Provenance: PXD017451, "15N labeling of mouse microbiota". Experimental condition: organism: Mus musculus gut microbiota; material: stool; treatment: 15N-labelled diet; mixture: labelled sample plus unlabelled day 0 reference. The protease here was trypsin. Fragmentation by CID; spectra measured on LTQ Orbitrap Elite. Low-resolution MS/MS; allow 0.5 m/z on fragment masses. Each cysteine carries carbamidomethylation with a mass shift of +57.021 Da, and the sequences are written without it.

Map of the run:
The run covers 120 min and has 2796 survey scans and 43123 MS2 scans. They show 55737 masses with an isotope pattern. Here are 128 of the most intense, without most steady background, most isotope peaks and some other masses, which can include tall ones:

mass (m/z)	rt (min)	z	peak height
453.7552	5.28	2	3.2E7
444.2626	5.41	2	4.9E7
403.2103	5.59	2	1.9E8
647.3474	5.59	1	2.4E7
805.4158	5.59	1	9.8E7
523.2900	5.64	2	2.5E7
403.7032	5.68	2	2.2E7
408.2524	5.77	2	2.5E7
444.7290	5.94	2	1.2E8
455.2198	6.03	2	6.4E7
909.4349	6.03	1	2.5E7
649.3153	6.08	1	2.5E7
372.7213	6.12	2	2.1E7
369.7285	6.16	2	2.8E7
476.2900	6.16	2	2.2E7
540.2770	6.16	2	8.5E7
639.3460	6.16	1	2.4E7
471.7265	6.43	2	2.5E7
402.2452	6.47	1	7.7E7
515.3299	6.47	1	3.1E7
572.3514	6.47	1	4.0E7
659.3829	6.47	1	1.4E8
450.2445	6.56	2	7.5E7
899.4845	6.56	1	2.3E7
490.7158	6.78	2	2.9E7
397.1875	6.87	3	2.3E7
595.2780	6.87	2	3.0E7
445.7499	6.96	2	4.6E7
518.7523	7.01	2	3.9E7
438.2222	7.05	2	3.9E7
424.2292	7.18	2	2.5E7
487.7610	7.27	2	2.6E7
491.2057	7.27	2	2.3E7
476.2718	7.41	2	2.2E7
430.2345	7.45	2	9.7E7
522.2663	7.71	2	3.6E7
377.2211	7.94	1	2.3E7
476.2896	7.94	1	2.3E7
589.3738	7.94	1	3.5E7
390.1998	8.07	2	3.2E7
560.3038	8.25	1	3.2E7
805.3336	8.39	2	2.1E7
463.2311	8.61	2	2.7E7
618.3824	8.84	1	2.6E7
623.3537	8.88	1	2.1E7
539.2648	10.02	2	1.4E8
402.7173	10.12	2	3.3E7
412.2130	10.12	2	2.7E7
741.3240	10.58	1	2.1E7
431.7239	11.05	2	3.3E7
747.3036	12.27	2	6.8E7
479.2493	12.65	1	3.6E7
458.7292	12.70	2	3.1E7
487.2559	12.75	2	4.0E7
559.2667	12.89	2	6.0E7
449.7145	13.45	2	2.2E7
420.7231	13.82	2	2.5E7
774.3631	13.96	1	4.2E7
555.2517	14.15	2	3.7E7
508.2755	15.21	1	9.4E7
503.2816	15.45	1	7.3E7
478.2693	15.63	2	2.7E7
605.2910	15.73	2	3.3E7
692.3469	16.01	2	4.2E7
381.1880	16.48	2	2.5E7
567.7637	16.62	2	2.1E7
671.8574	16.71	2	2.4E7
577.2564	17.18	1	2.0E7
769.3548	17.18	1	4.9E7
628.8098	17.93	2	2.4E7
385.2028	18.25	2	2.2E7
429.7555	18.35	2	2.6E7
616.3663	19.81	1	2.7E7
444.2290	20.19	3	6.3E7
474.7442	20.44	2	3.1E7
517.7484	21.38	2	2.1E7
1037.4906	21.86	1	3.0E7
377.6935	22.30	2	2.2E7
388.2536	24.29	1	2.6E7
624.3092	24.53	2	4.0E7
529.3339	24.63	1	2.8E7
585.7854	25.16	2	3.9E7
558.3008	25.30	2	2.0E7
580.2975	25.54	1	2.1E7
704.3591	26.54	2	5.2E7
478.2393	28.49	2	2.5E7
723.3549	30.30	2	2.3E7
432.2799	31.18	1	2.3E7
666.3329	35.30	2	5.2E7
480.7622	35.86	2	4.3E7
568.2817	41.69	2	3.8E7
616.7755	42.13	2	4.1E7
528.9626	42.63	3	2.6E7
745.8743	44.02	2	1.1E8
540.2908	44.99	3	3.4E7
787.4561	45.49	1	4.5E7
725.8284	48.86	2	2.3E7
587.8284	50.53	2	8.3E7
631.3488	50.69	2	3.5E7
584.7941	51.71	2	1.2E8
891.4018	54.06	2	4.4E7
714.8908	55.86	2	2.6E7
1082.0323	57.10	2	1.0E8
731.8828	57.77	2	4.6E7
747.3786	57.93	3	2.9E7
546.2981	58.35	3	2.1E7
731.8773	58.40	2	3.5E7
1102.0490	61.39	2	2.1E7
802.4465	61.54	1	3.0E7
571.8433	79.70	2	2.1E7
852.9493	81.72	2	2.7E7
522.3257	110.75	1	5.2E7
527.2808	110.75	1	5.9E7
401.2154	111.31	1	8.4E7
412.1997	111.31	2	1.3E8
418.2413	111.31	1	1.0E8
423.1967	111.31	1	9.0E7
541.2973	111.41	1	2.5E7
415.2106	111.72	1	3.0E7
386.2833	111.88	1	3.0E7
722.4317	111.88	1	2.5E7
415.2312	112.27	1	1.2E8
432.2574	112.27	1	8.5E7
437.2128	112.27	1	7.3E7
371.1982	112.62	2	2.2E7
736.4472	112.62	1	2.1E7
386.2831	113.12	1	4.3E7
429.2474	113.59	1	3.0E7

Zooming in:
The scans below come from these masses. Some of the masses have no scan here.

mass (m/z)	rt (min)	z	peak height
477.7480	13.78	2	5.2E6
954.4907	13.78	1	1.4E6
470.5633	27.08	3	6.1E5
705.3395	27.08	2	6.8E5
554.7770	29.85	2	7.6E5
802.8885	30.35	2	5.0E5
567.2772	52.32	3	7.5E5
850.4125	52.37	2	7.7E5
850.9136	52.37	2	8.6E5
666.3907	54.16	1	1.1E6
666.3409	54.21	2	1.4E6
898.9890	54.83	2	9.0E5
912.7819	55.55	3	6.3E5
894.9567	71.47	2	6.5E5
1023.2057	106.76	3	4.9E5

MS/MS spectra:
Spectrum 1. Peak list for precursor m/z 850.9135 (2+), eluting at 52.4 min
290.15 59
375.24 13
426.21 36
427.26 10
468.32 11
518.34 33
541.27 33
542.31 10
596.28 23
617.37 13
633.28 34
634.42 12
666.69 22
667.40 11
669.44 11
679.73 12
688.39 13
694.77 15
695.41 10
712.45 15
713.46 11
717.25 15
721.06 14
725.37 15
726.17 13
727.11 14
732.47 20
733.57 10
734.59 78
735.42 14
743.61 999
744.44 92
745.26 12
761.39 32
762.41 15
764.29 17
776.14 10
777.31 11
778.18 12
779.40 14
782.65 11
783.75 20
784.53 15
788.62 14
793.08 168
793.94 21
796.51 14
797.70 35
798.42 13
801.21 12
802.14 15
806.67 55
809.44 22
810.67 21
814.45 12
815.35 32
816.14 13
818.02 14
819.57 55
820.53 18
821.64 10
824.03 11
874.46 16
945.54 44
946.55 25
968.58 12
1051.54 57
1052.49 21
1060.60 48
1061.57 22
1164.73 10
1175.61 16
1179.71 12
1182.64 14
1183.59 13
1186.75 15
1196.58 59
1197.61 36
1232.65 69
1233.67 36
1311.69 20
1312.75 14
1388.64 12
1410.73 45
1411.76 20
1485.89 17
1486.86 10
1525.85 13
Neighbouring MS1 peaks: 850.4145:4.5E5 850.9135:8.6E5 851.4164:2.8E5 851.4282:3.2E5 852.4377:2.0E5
Proposed sequence: DVPGVGDDALKDLDDR at M+1 99%
Ion assignments: y2 (290.15), y4 (518.34), y5 (633.28), y6 (761.39), y8 (945.54), y9 (1060.60), y11 (1232.65), y14^2+ (743.61), y15^2+ (793.08), b14 (1410.73), y5 M+1 (634.42), y6 M+1 (762.41), y8 M+1 (946.55), y9 M+1 (1061.57), y11 M+1 (1233.67), b14 M+1 (1411.76)

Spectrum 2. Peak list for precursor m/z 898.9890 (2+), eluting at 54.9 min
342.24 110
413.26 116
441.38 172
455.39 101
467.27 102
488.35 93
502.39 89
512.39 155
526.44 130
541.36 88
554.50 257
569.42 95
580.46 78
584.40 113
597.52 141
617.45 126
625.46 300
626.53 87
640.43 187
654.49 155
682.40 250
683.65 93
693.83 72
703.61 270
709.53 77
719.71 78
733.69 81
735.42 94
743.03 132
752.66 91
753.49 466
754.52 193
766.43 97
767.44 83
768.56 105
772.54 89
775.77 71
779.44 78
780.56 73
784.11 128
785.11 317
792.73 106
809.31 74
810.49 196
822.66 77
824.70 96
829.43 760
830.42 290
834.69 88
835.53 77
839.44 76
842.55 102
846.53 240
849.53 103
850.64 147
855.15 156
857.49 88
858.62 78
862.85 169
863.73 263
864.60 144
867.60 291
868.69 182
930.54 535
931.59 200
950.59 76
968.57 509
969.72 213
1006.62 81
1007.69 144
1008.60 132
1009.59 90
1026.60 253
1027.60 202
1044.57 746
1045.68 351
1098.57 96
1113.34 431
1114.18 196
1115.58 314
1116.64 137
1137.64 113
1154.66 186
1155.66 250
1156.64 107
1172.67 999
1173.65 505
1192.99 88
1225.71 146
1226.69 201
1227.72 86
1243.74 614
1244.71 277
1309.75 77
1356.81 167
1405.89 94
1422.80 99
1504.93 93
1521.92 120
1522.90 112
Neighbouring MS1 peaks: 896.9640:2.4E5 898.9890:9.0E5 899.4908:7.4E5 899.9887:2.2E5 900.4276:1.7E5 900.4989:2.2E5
Proposed sequence: LVEVIAGANTPDELVEK 99%
Ion assignments: y4 (488.35), y5 (617.45), y7 (829.43), y8 (930.54), y9 (1044.57), y10 (1115.58), y11 (1172.67), y12 (1243.74), y13 (1356.81), y16^2+ (842.55), b3 (342.24), b4 (441.38), b5 (554.50), b6 (625.46), b7 (682.40), b8 (753.49), b9 (867.60), b10 (968.57), b13 (1309.75), b14 (1422.80), b15 (1521.92), y9-18 (1026.60), y10-17 (1098.57), y11-18 (1154.66), y12-17 (1226.69), b8-18 (735.42), b9-18 (849.53), b10-18 (950.59), b15-17 (1504.93), a4 (413.26), a5 (526.44), a6 (597.52), a7 (654.49), b6 M+1 (626.53), b8 M+1 (754.52), y7 M+1 (830.42), b9 M+1 (868.69), y8 M+1 (931.59), b10 M+1 (969.72), y9-18 M+1 (1027.60), y9 M+1 (1045.68), y10 M+1 (1116.64), y11 M+1 (1173.65), y12-17 M+1 (1227.72), y12 M+1 (1244.71), b15 M+1 (1522.90)

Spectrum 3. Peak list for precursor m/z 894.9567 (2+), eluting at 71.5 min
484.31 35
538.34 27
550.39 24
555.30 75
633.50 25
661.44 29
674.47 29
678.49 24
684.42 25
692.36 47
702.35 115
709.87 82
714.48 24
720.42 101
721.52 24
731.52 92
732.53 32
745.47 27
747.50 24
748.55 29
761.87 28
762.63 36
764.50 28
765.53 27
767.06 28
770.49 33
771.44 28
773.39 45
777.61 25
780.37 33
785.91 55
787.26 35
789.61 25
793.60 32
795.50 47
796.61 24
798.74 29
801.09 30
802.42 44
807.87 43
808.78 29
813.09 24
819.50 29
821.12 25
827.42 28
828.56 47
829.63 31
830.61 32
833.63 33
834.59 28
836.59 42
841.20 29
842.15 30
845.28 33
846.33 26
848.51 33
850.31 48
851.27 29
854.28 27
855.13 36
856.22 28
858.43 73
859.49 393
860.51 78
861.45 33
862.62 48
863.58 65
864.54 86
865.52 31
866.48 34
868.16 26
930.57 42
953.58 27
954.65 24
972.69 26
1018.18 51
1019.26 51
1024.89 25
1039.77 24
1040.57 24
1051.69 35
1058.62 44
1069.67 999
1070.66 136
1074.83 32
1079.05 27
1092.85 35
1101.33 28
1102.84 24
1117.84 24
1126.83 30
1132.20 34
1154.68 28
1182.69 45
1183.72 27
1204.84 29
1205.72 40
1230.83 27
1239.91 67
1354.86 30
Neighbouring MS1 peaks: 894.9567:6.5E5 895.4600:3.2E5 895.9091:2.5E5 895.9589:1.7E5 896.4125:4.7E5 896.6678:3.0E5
Proposed sequence: AFSEDGLPIGAGLEDLGK 99%
Ion assignments: y6 (674.47), y7 (731.52), y8 (802.42), y9 (859.49), y10 (972.69), y11 (1069.67), y14 (1354.86), b5 (550.39), b7 (720.42), b9 (930.57), b11 (1058.62), y7-17 (714.48), y11-18 (1051.69), b7-18 (702.35), a7 (692.36), b7 M+1 (721.52), y7 M+1 (732.53), y9 M+1 (860.51), y11 M+1 (1070.66)

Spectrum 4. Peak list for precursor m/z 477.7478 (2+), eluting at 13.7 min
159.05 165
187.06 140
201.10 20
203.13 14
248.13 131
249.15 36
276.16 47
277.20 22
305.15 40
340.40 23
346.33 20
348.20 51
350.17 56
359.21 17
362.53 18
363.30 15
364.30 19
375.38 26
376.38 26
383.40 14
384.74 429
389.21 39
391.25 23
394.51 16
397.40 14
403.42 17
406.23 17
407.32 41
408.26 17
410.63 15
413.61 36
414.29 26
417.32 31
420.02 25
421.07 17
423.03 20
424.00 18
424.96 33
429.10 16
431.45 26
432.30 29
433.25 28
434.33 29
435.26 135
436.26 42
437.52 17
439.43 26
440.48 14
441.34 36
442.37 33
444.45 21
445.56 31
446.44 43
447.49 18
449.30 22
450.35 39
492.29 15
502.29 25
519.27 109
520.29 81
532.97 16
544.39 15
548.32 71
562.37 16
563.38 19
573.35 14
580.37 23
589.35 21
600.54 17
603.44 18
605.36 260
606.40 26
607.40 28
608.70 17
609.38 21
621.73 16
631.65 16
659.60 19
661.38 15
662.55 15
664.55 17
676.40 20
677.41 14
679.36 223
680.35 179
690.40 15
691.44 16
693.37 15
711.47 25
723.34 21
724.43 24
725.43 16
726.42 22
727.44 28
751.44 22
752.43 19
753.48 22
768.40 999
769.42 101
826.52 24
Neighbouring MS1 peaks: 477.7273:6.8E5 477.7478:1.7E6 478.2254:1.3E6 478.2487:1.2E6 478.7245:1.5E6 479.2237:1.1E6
Proposed sequence: SVYGLSGSGK 99%
Ion assignments: y4 (348.20), y5 (435.26), y6 (548.32), y7 (605.36), y8 (768.40), y8^2+ (384.74), b2 (187.06), b3 (350.17), b4 (407.32), b5 (520.29), b6 (607.40), y5-18 (417.32), b4-18 (389.21), b5-18 (502.29), b6-18 (589.35), a2 (159.05), a8 (723.34), y5 M+1 (436.26), y7 M+1 (606.40), y8 M+1 (769.42)

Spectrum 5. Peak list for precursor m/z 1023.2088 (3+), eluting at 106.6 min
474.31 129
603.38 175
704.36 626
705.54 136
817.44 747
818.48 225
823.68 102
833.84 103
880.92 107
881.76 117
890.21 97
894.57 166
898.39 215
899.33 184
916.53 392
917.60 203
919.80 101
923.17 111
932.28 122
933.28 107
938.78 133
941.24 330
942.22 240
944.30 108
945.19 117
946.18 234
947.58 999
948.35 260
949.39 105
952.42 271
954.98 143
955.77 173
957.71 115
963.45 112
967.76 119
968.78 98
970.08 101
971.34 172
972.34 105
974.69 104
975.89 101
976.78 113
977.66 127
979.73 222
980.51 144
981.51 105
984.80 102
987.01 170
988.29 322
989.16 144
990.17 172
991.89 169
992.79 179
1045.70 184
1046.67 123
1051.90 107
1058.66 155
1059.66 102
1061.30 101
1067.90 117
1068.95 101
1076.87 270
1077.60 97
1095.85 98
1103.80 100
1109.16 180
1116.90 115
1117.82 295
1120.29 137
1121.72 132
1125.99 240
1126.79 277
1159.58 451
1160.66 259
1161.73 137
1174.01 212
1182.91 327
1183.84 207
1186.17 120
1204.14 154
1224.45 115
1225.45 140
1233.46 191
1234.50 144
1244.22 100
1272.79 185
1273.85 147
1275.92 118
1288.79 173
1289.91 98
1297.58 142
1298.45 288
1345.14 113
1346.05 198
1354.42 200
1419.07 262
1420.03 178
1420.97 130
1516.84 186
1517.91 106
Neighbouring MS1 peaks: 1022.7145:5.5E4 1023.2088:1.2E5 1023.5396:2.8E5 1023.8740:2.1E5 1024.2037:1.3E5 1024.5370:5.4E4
Proposed sequence: ISRPAALNALNSETLDELNEVLTEIEGR 90%
Ion assignments: y4 (474.31), y5 (603.38), y6 (704.36), y7 (817.44), y8 (916.53), y9 (1045.70), y10 (1159.58), y13 (1516.84), b9 (894.57), b11 (1121.72), b16^2+ (833.84), b18^2+ (954.98), b20^2+ (1076.87), b21^2+ (1125.99), b22^2+ (1182.91), b23^2+ (1233.46), b24^2+ (1297.58), b25^2+ (1354.42), b26^2+ (1419.07), y6 M+1 (705.54), y7 M+1 (818.48), y8 M+1 (917.60), y9 M+1 (1046.67), y10 M+1 (1160.66), y13 M+1 (1517.91)

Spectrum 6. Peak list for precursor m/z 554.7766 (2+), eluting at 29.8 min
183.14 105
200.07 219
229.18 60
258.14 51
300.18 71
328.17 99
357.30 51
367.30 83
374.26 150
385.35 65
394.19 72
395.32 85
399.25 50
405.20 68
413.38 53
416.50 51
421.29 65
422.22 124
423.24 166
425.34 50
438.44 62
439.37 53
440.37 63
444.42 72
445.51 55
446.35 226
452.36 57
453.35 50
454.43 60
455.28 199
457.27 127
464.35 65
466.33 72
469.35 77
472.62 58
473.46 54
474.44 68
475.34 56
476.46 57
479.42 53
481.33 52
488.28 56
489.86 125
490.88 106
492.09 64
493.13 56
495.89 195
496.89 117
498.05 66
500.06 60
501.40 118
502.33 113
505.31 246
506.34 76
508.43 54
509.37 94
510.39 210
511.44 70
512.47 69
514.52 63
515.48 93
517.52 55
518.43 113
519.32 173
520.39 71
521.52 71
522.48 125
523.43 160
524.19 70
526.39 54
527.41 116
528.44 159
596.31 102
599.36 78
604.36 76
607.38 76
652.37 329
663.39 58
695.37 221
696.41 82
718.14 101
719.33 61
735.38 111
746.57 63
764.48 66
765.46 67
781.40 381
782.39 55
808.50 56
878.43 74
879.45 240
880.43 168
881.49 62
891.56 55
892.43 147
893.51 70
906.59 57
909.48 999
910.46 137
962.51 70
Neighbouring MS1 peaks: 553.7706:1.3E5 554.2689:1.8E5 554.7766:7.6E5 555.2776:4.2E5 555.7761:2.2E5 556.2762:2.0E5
Proposed sequence: AQQEFMNIK 99%
Ion assignments: y3 (374.26), y4 (505.31), y5 (652.37), y6 (781.40), y7 (909.48), y7^2+ (455.28), y8^2+ (519.32), b2 (200.07), b3 (328.17), b4 (457.27), b5 (604.36), b6 (735.38), b8 (962.51), y4-17 (488.28), y7-18 (891.56), y7-17 (892.43), b2-17 (183.14), a3 (300.18), y4 M+1 (506.34), y6 M+1 (782.39), y7-17 M+1 (893.51), y7 M+1 (910.46)

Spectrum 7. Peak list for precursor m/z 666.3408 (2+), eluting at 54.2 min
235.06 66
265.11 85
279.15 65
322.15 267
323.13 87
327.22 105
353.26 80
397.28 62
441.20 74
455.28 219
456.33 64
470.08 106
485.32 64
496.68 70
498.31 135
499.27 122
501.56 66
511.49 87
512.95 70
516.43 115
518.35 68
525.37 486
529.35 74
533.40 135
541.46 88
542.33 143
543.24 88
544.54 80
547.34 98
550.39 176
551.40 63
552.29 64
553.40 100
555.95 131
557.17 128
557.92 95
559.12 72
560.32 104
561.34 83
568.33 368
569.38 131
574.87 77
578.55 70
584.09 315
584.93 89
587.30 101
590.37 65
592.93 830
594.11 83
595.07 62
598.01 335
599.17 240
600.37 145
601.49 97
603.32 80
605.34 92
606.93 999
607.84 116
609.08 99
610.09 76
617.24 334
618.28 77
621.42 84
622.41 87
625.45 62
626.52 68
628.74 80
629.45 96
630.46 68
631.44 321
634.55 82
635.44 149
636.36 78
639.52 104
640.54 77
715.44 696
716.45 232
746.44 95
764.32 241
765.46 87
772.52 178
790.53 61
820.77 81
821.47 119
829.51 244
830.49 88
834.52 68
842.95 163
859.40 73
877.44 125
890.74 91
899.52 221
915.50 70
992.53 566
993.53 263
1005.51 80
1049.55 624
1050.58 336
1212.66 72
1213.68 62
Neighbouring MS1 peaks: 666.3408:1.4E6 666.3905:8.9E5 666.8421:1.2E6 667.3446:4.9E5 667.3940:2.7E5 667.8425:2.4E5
Proposed sequence: RAVQLFGGYGYT 99%
Ion assignments: y5 (560.32), y6 (617.24), y7 (764.32), y8 (877.44), y9 (1005.51), b3 (327.22), b4 (455.28), b5 (568.33), b6 (715.44), b7 (772.52), b8 (829.51), b9 (992.53), b10 (1049.55), b10^2+ (525.37), b11 (1212.66), b11^2+ (606.93), y2-18 (265.11), y3-18 (322.15), y8-18 (859.40), b5-18 (550.39), b4 M+1 (456.33), b5 M+1 (569.38), y6 M+1 (618.28), b6 M+1 (716.45), y7 M+1 (765.46), b8 M+1 (830.49), b9 M+1 (993.53), b10 M+1 (1050.58), b11 M+1 (1213.68)

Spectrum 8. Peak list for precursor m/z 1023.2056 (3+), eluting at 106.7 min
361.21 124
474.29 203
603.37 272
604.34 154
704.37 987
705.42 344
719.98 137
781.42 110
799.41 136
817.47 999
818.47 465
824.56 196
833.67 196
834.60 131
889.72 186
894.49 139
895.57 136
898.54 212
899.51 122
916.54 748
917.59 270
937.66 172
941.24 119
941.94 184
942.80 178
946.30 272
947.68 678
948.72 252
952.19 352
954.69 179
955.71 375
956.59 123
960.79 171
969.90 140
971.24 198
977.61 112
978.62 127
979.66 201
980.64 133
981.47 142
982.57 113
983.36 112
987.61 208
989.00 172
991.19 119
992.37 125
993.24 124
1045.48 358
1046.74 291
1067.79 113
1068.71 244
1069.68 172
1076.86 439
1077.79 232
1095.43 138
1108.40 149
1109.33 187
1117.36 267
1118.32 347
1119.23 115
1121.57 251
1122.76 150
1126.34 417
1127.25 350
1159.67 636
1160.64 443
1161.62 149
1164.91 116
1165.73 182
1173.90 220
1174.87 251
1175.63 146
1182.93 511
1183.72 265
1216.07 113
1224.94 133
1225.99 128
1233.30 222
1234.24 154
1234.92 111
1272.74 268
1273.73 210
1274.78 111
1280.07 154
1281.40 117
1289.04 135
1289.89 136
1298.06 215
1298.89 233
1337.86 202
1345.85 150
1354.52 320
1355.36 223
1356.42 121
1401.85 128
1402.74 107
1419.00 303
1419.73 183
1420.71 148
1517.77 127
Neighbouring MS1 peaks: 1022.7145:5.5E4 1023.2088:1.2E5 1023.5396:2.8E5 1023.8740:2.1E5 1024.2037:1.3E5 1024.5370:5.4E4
The same precursor as scan 5 and at about the same time. The peaks in common include that scan's b26^2+, y4, y5, y6, y7, y8, y9 and y10.
Proposed sequence: ISRPAALNALNSETLDELNEVLTEIEGR 99%
Ion assignments: y3 (361.21), y4 (474.29), y5 (603.37), y6 (704.37), y7 (817.47), y8 (916.54), y9 (1045.48), y10 (1159.67), y11 (1272.74), y12 (1401.85), b9 (894.49), b11 (1121.57), b14^2+ (719.98), b20^2+ (1076.86), b21^2+ (1126.34), b22^2+ (1182.93), b23^2+ (1233.30), b25^2+ (1354.52), b26^2+ (1419.00), y7-18 (799.41), b17^2+ or y8-18 (898.54), y6 M+1 (705.42), y7 M+1 (818.47), y8 M+1 (917.59), b11 M+1 (1122.76), y10 M+1 (1160.64), y11 M+1 (1273.73), y12 M+1 (1402.74)

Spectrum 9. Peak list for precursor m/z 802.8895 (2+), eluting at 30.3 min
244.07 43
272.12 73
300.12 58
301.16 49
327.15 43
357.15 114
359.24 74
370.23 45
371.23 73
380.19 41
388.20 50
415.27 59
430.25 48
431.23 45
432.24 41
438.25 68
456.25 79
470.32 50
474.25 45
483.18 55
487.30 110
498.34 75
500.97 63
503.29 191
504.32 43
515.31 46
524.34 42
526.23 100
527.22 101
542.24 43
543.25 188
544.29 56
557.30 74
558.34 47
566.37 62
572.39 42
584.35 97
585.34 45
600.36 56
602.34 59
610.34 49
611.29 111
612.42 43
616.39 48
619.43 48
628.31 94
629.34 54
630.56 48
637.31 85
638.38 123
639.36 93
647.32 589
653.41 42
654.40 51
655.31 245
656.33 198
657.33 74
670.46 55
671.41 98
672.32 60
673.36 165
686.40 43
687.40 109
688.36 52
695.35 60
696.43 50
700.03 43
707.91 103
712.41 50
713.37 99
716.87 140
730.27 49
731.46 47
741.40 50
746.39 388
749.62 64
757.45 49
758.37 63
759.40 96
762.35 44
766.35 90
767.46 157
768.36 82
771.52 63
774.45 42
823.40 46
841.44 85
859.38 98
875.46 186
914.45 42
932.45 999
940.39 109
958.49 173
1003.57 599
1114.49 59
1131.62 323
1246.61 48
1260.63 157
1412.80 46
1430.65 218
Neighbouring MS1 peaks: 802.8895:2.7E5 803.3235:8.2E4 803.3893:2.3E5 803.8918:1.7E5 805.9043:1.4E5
Proposed sequence: TATAEQAGEVCQAIR 99%
Ion assignments: y3 (359.24), y4 (487.30), y5 (647.32), y6 (746.39), y7 (875.46), y7^2+ (438.25), y8 (932.45), y9 (1003.57), y10 (1131.62), y10^2+ (566.37), y11 (1260.63), y13^2+ (716.87), b5 (474.25), b6 (602.34), b7 (673.36), b8 (730.27), b9 (859.38), b10 (958.49), b12 (1246.61), b14 (1430.65), y4-17 (470.32), y8-18 (914.45), y13-18^2+ (707.91), b4-18 (327.15), b5-18 (456.25), b6-18 (584.35), b7-18 (655.31), b8-18 (712.41), b8-17 (713.37), b9-18 (841.44), b10-18 (940.39)

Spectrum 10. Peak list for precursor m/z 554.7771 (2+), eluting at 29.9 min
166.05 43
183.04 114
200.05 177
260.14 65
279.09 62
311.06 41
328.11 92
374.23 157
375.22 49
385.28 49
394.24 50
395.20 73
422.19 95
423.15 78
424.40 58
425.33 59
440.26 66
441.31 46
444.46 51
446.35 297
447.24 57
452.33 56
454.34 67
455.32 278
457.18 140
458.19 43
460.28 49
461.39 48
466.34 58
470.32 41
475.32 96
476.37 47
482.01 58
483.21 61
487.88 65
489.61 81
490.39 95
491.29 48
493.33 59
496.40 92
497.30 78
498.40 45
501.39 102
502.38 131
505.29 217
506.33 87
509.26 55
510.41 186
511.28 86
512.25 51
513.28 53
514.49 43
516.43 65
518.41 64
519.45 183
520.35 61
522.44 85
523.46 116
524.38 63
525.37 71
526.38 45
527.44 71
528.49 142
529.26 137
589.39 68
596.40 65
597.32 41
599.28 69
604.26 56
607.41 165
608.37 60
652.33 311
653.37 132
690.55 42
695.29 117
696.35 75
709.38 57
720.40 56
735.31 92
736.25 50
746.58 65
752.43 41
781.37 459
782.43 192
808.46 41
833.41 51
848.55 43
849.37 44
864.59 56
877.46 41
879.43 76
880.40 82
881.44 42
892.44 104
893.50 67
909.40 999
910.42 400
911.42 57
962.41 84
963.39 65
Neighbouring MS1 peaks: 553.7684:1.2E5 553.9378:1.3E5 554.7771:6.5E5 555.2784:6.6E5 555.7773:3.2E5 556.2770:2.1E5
The same precursor as scan 6 and at about the same time. Shared peaks include scan 6's b8, y3, y4, y5, y6, y7, y7^2+ and y8^2+.
Proposed sequence: AQQEFMNIK 99%
Ion assignments: y2 (260.14), y3 (374.23), y4 (505.29), y5 (652.33), y6 (781.37), y7 (909.40), y7^2+ (455.32), y8^2+ (519.45), b2 (200.05), b3 (328.11), b4 (457.18), b5 (604.26), b6 (735.31), b7 (849.37), b8 (962.41), y7-17 (892.44), y8-18^2+ (510.41), b2-17 (183.04), b3-17 (311.06), b4-17 (440.26), y3 M+1 (375.22), b4 M+1 (458.19), y4 M+1 (506.33), y5 M+1 (653.37), b6 M+1 (736.25), y6 M+1 (782.43), y7-17 M+1 (893.50), y7 M+1 (910.42), b8 M+1 (963.39)

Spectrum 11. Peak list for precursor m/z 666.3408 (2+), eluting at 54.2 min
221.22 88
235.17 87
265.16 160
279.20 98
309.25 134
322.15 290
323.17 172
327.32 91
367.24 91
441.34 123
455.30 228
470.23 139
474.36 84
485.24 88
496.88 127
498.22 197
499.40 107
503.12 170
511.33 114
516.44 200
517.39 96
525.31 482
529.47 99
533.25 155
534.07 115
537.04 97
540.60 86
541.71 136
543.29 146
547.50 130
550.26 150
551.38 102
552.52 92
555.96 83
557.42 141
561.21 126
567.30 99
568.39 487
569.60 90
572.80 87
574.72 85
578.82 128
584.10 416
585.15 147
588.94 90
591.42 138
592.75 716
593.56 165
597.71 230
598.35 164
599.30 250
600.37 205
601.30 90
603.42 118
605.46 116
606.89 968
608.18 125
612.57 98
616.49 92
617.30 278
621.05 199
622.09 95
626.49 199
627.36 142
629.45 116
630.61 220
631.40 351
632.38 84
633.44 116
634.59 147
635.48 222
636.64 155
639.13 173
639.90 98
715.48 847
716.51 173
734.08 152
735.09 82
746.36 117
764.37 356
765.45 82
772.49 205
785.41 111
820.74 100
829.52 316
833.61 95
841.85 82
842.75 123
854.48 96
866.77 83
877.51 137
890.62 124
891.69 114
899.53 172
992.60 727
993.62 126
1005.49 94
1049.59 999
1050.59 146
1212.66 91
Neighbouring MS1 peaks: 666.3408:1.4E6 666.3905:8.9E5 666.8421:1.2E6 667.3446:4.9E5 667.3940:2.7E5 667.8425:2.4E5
Same precursor as scan 7 and at about the same time. Shared peaks include that scan's b10, b10^2+, b11, b11^2+, y6, y7, y8 and y9.
Proposed sequence: RAVQLFGGYGYT 99%
Ion assignments: y4 (503.12), y6 (617.30), y7 (764.37), y8 (877.51), y9 (1005.49), b3 (327.32), b4 (455.30), b5 (568.39), b6 (715.48), b7 (772.49), b8 (829.52), b9 (992.60), b10 (1049.59), b10^2+ (525.31), b11 (1212.66), b11^2+ (606.89), y2-18 (265.16), y3-18 (322.15), y4-18 (485.24), y6-18 (599.30), y7-18 (746.36), b3-18 (309.25), b6 M+1 (716.51), y7 M+1 (765.45), b9 M+1 (993.62), b10 M+1 (1050.59)

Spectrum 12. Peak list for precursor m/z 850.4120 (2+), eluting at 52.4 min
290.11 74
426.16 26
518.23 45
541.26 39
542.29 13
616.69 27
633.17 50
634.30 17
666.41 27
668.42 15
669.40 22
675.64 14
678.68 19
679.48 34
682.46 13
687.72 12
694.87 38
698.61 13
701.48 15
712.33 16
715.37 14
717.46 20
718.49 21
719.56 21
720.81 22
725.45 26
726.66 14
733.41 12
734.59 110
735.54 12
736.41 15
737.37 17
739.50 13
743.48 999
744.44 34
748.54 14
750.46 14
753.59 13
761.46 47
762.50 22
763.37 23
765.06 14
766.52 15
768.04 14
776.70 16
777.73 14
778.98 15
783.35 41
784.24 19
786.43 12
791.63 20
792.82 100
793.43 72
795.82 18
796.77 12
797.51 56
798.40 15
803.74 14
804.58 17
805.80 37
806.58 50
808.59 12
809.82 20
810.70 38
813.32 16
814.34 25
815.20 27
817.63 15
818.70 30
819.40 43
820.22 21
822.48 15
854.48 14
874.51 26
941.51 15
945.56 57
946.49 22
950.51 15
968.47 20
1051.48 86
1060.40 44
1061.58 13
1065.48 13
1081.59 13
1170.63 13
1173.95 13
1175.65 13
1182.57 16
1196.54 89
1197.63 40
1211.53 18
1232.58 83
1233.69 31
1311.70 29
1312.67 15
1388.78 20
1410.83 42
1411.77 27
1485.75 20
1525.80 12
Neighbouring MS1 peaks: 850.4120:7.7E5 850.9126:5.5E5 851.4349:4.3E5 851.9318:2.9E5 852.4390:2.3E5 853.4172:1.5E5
Proposed sequence: DVPGVGDDALKDLDDR 99%
Ion assignments: y2 (290.11), y4 (518.23), y5 (633.17), y6 (761.46), y7 (874.51), y8 (945.56), y9 (1060.40), y11 (1232.58), y12^2+ (666.41), y13^2+ (694.87), y14 (1485.75), y14^2+ (743.48), y15^2+ (792.82), b14 (1410.83), y14-18^2+ (734.59), y5 M+1 (634.30), y6 M+1 (762.50), y8 M+1 (946.49), y9 M+1 (1061.58), y11 M+1 (1233.69), b14 M+1 (1411.77)

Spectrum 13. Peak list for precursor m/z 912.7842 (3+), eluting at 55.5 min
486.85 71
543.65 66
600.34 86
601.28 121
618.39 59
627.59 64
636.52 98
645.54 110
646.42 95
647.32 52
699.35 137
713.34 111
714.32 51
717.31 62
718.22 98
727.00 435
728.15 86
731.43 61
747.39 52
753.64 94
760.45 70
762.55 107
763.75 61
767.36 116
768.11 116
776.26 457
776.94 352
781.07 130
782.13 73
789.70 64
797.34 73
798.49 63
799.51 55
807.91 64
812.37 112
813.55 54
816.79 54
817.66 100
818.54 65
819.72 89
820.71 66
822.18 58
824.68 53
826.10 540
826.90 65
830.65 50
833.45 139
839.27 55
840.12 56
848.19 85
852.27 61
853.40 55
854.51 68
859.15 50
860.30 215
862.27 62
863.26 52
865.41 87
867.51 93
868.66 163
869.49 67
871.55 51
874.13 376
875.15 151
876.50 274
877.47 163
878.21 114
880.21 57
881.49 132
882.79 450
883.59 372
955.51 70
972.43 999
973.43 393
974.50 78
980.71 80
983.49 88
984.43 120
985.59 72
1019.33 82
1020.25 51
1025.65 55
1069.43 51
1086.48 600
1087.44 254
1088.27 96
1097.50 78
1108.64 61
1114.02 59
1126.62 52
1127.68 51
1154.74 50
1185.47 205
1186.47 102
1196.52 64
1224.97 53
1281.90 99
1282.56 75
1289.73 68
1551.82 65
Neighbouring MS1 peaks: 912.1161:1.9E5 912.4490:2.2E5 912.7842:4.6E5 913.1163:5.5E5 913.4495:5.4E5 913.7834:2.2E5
Proposed sequence: SGDALRVPAGTTYYVVNPDNDENLR 99%
Ion assignments: y6 (760.45), y8 (972.43), y9 (1086.48), y10 (1185.47), y18^2+ (1019.33), b6 (600.34), b7 (699.35), b9 (867.51), b11 (1025.65), b12 (1126.62), b13 (1289.73), b13^2+ (645.54), b14^2+ (727.00), b15 (1551.82), b15^2+ (776.26), b16^2+ (826.10), b17^2+ (882.79), b24^2+ (1281.90), b13-18^2+ (636.52), b15-18^2+ (767.36), b17-18^2+ (874.13), y8 M+1 (973.43), y9 M+1 (1087.44), y10 M+1 (1186.47)

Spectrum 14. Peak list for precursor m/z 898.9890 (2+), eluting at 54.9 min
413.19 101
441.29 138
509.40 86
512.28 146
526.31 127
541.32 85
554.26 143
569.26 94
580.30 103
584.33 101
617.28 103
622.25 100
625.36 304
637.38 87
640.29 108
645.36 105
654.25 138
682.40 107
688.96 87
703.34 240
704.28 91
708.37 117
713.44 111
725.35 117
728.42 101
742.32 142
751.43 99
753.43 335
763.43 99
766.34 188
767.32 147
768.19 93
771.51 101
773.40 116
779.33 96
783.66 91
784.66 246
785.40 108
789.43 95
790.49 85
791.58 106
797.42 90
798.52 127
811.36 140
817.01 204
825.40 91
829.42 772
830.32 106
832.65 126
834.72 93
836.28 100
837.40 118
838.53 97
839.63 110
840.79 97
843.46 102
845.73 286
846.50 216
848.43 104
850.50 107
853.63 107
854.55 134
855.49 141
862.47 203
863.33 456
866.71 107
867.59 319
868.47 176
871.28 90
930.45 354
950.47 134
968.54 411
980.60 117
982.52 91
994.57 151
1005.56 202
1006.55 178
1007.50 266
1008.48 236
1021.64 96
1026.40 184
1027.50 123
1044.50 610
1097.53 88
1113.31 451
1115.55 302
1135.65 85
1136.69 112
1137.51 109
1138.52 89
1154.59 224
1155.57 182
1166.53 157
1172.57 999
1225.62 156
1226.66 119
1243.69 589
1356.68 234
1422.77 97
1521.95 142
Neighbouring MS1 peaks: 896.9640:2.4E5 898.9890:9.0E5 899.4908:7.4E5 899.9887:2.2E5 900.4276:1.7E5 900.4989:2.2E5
The same precursor as scan 2 and at about the same time. Shared peaks include scan 2's y5, y7, y8, y9, y10, y11, y12 and y13.
Proposed sequence: LVEVIAGANTPDELVEK 99%
Ion assignments: y5 (617.28), y7 (829.42), y8 (930.45), y9 (1044.50), y10 (1115.55), y11 (1172.57), y12 (1243.69), y12^2+ (622.25), y13 (1356.68), y14^2+ (728.42), b4 (441.29), b5 (554.26), b6 (625.36), b7 (682.40), b8 (753.43), b9 (867.59), b10 (968.54), b14 (1422.77), y7-18 (811.36), y10-18 (1097.53), y11-18 (1154.59), y12-18 (1225.62), b10-18 (950.47), a5 (526.31), y7 M+1 (830.32), b9 M+1 (868.47), y12-18 M+1 (1226.66)

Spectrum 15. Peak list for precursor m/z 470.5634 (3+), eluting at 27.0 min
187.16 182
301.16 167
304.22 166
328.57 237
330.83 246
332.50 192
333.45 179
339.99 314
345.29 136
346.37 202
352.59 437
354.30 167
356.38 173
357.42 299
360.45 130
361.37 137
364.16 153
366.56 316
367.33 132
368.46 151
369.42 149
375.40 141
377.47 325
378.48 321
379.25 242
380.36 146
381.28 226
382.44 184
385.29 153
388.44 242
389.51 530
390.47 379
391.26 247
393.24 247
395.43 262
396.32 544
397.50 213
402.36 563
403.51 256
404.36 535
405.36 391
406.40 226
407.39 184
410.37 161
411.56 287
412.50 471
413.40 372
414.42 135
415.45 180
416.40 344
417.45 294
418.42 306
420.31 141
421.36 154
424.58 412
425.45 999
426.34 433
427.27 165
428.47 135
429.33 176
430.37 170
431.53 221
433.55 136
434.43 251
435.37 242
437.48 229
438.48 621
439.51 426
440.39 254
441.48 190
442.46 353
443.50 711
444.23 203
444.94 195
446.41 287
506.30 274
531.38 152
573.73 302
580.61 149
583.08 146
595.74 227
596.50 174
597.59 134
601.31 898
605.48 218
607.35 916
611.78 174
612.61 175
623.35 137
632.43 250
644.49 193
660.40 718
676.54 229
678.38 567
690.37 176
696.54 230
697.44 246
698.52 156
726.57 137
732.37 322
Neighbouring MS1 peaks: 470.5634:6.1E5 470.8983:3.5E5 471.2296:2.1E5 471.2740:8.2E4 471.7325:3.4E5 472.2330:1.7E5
Proposed sequence: IRDTDMATEMVK 99%
Ion assignments: y4 (506.30), y5 (607.35), y6 (678.38), y6^2+ (339.99), b3 (385.29), b5 (601.31), b6 (732.37), b6^2+ (366.56), b7^2+ (402.36), b11^2+ (632.43)

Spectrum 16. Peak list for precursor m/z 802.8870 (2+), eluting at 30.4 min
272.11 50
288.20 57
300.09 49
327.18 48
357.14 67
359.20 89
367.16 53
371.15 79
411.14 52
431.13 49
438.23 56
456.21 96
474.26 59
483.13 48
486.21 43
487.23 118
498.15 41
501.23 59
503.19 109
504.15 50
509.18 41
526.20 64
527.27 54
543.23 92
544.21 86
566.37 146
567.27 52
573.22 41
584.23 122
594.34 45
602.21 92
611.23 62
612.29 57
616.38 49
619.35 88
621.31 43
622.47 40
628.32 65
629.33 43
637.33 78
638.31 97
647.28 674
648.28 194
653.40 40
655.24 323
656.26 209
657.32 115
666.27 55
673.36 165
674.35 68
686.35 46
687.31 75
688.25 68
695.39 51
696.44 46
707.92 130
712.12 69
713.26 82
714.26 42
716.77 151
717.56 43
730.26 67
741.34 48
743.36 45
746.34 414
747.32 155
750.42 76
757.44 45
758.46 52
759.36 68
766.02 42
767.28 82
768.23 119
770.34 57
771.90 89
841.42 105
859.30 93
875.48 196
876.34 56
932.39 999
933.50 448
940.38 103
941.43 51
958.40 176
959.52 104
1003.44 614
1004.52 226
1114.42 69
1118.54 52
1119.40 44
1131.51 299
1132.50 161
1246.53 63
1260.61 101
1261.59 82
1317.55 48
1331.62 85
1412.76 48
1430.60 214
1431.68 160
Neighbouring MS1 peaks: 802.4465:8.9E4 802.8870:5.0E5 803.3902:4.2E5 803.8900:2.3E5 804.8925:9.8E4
The same precursor as scan 9 and at about the same time. Recurring here: that scan's y7, y7^2+, y8, y9, y10, y10^2+, y11 and y13^2+.
Proposed sequence: TATAEQAGEVCQAIR 99%
Ion assignments: y2 (288.20), y3 (359.20), y4 (487.23), y5 (647.28), y6 (746.34), y7 (875.48), y7^2+ (438.23), y8 (932.39), y9 (1003.44), y10 (1131.51), y10^2+ (566.37), y11 (1260.61), y12 (1331.62), y12^2+ (666.27), y13^2+ (716.77), b5 (474.26), b6 (602.21), b7 (673.36), b8 (730.26), b9 (859.30), b10 (958.40), b11 (1118.54), b12 (1246.53), b13 (1317.55), b14 (1430.60), y10-17 (1114.42), y13-18^2+ (707.92), b4-18 (327.18), b5-18 (456.21), b6-18 (584.23), b7-18 (655.24), b8-17 (713.26), b9-18 (841.42), b10-18 (940.38), y5 M+1 (648.28), b7 M+1 (674.35), b8-17 M+1 (714.26), y6 M+1 (747.32), y7 M+1 (876.34), y8 M+1 (933.50), b10 M+1 (959.52), y9 M+1 (1004.52), b11 M+1 (1119.40), y10 M+1 (1132.50), y11 M+1 (1261.59), b14 M+1 (1431.68)

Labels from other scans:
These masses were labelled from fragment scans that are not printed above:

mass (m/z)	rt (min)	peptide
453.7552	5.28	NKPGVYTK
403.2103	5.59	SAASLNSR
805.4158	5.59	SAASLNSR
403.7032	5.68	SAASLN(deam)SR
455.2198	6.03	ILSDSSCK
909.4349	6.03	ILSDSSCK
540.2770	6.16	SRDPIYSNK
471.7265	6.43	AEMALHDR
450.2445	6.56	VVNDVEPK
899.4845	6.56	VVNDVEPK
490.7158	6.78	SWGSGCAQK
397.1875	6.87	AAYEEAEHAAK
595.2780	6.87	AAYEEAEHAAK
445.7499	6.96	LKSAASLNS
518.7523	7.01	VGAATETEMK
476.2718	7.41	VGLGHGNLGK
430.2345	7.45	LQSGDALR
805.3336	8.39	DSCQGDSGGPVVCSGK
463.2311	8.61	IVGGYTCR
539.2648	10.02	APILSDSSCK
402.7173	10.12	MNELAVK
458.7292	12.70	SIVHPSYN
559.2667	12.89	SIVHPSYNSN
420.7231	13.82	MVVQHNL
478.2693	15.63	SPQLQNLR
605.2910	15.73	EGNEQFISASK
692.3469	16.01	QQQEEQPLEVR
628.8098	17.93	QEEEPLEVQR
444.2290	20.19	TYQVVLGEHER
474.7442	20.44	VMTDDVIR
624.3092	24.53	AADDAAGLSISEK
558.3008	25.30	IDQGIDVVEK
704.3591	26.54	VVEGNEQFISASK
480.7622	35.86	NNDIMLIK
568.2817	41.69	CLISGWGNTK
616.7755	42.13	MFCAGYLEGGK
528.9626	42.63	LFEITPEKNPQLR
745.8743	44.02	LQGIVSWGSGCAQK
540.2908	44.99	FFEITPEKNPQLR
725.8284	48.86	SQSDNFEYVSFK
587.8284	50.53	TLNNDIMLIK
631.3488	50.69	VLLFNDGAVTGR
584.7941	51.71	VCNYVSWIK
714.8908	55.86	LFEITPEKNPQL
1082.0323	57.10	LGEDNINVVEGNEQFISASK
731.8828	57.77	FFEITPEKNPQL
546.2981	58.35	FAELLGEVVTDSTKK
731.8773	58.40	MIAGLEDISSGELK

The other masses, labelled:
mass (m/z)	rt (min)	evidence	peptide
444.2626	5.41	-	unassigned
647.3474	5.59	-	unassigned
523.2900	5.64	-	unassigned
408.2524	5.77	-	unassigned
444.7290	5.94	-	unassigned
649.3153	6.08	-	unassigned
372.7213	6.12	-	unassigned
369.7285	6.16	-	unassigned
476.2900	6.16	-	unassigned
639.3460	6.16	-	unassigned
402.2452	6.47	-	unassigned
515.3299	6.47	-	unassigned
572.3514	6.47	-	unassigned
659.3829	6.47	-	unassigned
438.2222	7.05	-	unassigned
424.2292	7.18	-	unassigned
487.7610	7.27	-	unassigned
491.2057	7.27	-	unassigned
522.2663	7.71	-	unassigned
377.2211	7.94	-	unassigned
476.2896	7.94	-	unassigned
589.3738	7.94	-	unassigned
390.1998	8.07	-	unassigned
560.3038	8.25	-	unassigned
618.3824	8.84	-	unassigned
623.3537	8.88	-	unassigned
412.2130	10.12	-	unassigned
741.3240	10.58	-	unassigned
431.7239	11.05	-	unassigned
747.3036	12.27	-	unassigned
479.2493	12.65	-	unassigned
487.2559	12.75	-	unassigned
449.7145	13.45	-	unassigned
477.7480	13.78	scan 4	SVYGLSGSGK
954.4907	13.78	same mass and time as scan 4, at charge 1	SVYGLSGSGK
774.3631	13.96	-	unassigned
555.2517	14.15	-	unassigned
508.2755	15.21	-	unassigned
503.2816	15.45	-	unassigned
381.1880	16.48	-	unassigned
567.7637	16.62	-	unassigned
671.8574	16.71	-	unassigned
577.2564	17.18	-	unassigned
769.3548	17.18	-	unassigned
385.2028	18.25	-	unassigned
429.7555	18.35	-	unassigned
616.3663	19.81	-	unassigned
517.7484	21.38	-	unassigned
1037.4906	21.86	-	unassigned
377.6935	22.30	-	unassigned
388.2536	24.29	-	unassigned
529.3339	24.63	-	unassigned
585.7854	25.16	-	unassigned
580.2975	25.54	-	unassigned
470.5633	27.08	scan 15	IRDTDMATEMVK
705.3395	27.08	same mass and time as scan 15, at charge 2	IRDTDMATEMVK
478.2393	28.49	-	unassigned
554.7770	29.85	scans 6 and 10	AQQEFMNIK
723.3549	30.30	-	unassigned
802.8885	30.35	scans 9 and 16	TATAEQAGEVCQAIR
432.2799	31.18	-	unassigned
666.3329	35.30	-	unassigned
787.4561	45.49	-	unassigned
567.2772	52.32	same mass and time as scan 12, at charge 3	DVPGVGDDALKDLDDR
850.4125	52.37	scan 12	DVPGVGDDALKDLDDR
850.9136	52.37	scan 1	DVPGVGDDALKDLDDR at M+1
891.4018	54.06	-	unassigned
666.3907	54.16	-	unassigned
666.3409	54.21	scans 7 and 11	RAVQLFGGYGYT
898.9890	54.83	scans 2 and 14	LVEVIAGANTPDELVEK
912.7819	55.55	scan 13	SGDALRVPAGTTYYVVNPDNDENLR
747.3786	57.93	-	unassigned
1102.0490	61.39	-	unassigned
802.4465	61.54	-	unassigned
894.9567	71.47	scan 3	AFSEDGLPIGAGLEDLGK
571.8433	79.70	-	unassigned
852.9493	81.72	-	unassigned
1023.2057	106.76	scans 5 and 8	ISRPAALNALNSETLDELNEVLTEIEGR
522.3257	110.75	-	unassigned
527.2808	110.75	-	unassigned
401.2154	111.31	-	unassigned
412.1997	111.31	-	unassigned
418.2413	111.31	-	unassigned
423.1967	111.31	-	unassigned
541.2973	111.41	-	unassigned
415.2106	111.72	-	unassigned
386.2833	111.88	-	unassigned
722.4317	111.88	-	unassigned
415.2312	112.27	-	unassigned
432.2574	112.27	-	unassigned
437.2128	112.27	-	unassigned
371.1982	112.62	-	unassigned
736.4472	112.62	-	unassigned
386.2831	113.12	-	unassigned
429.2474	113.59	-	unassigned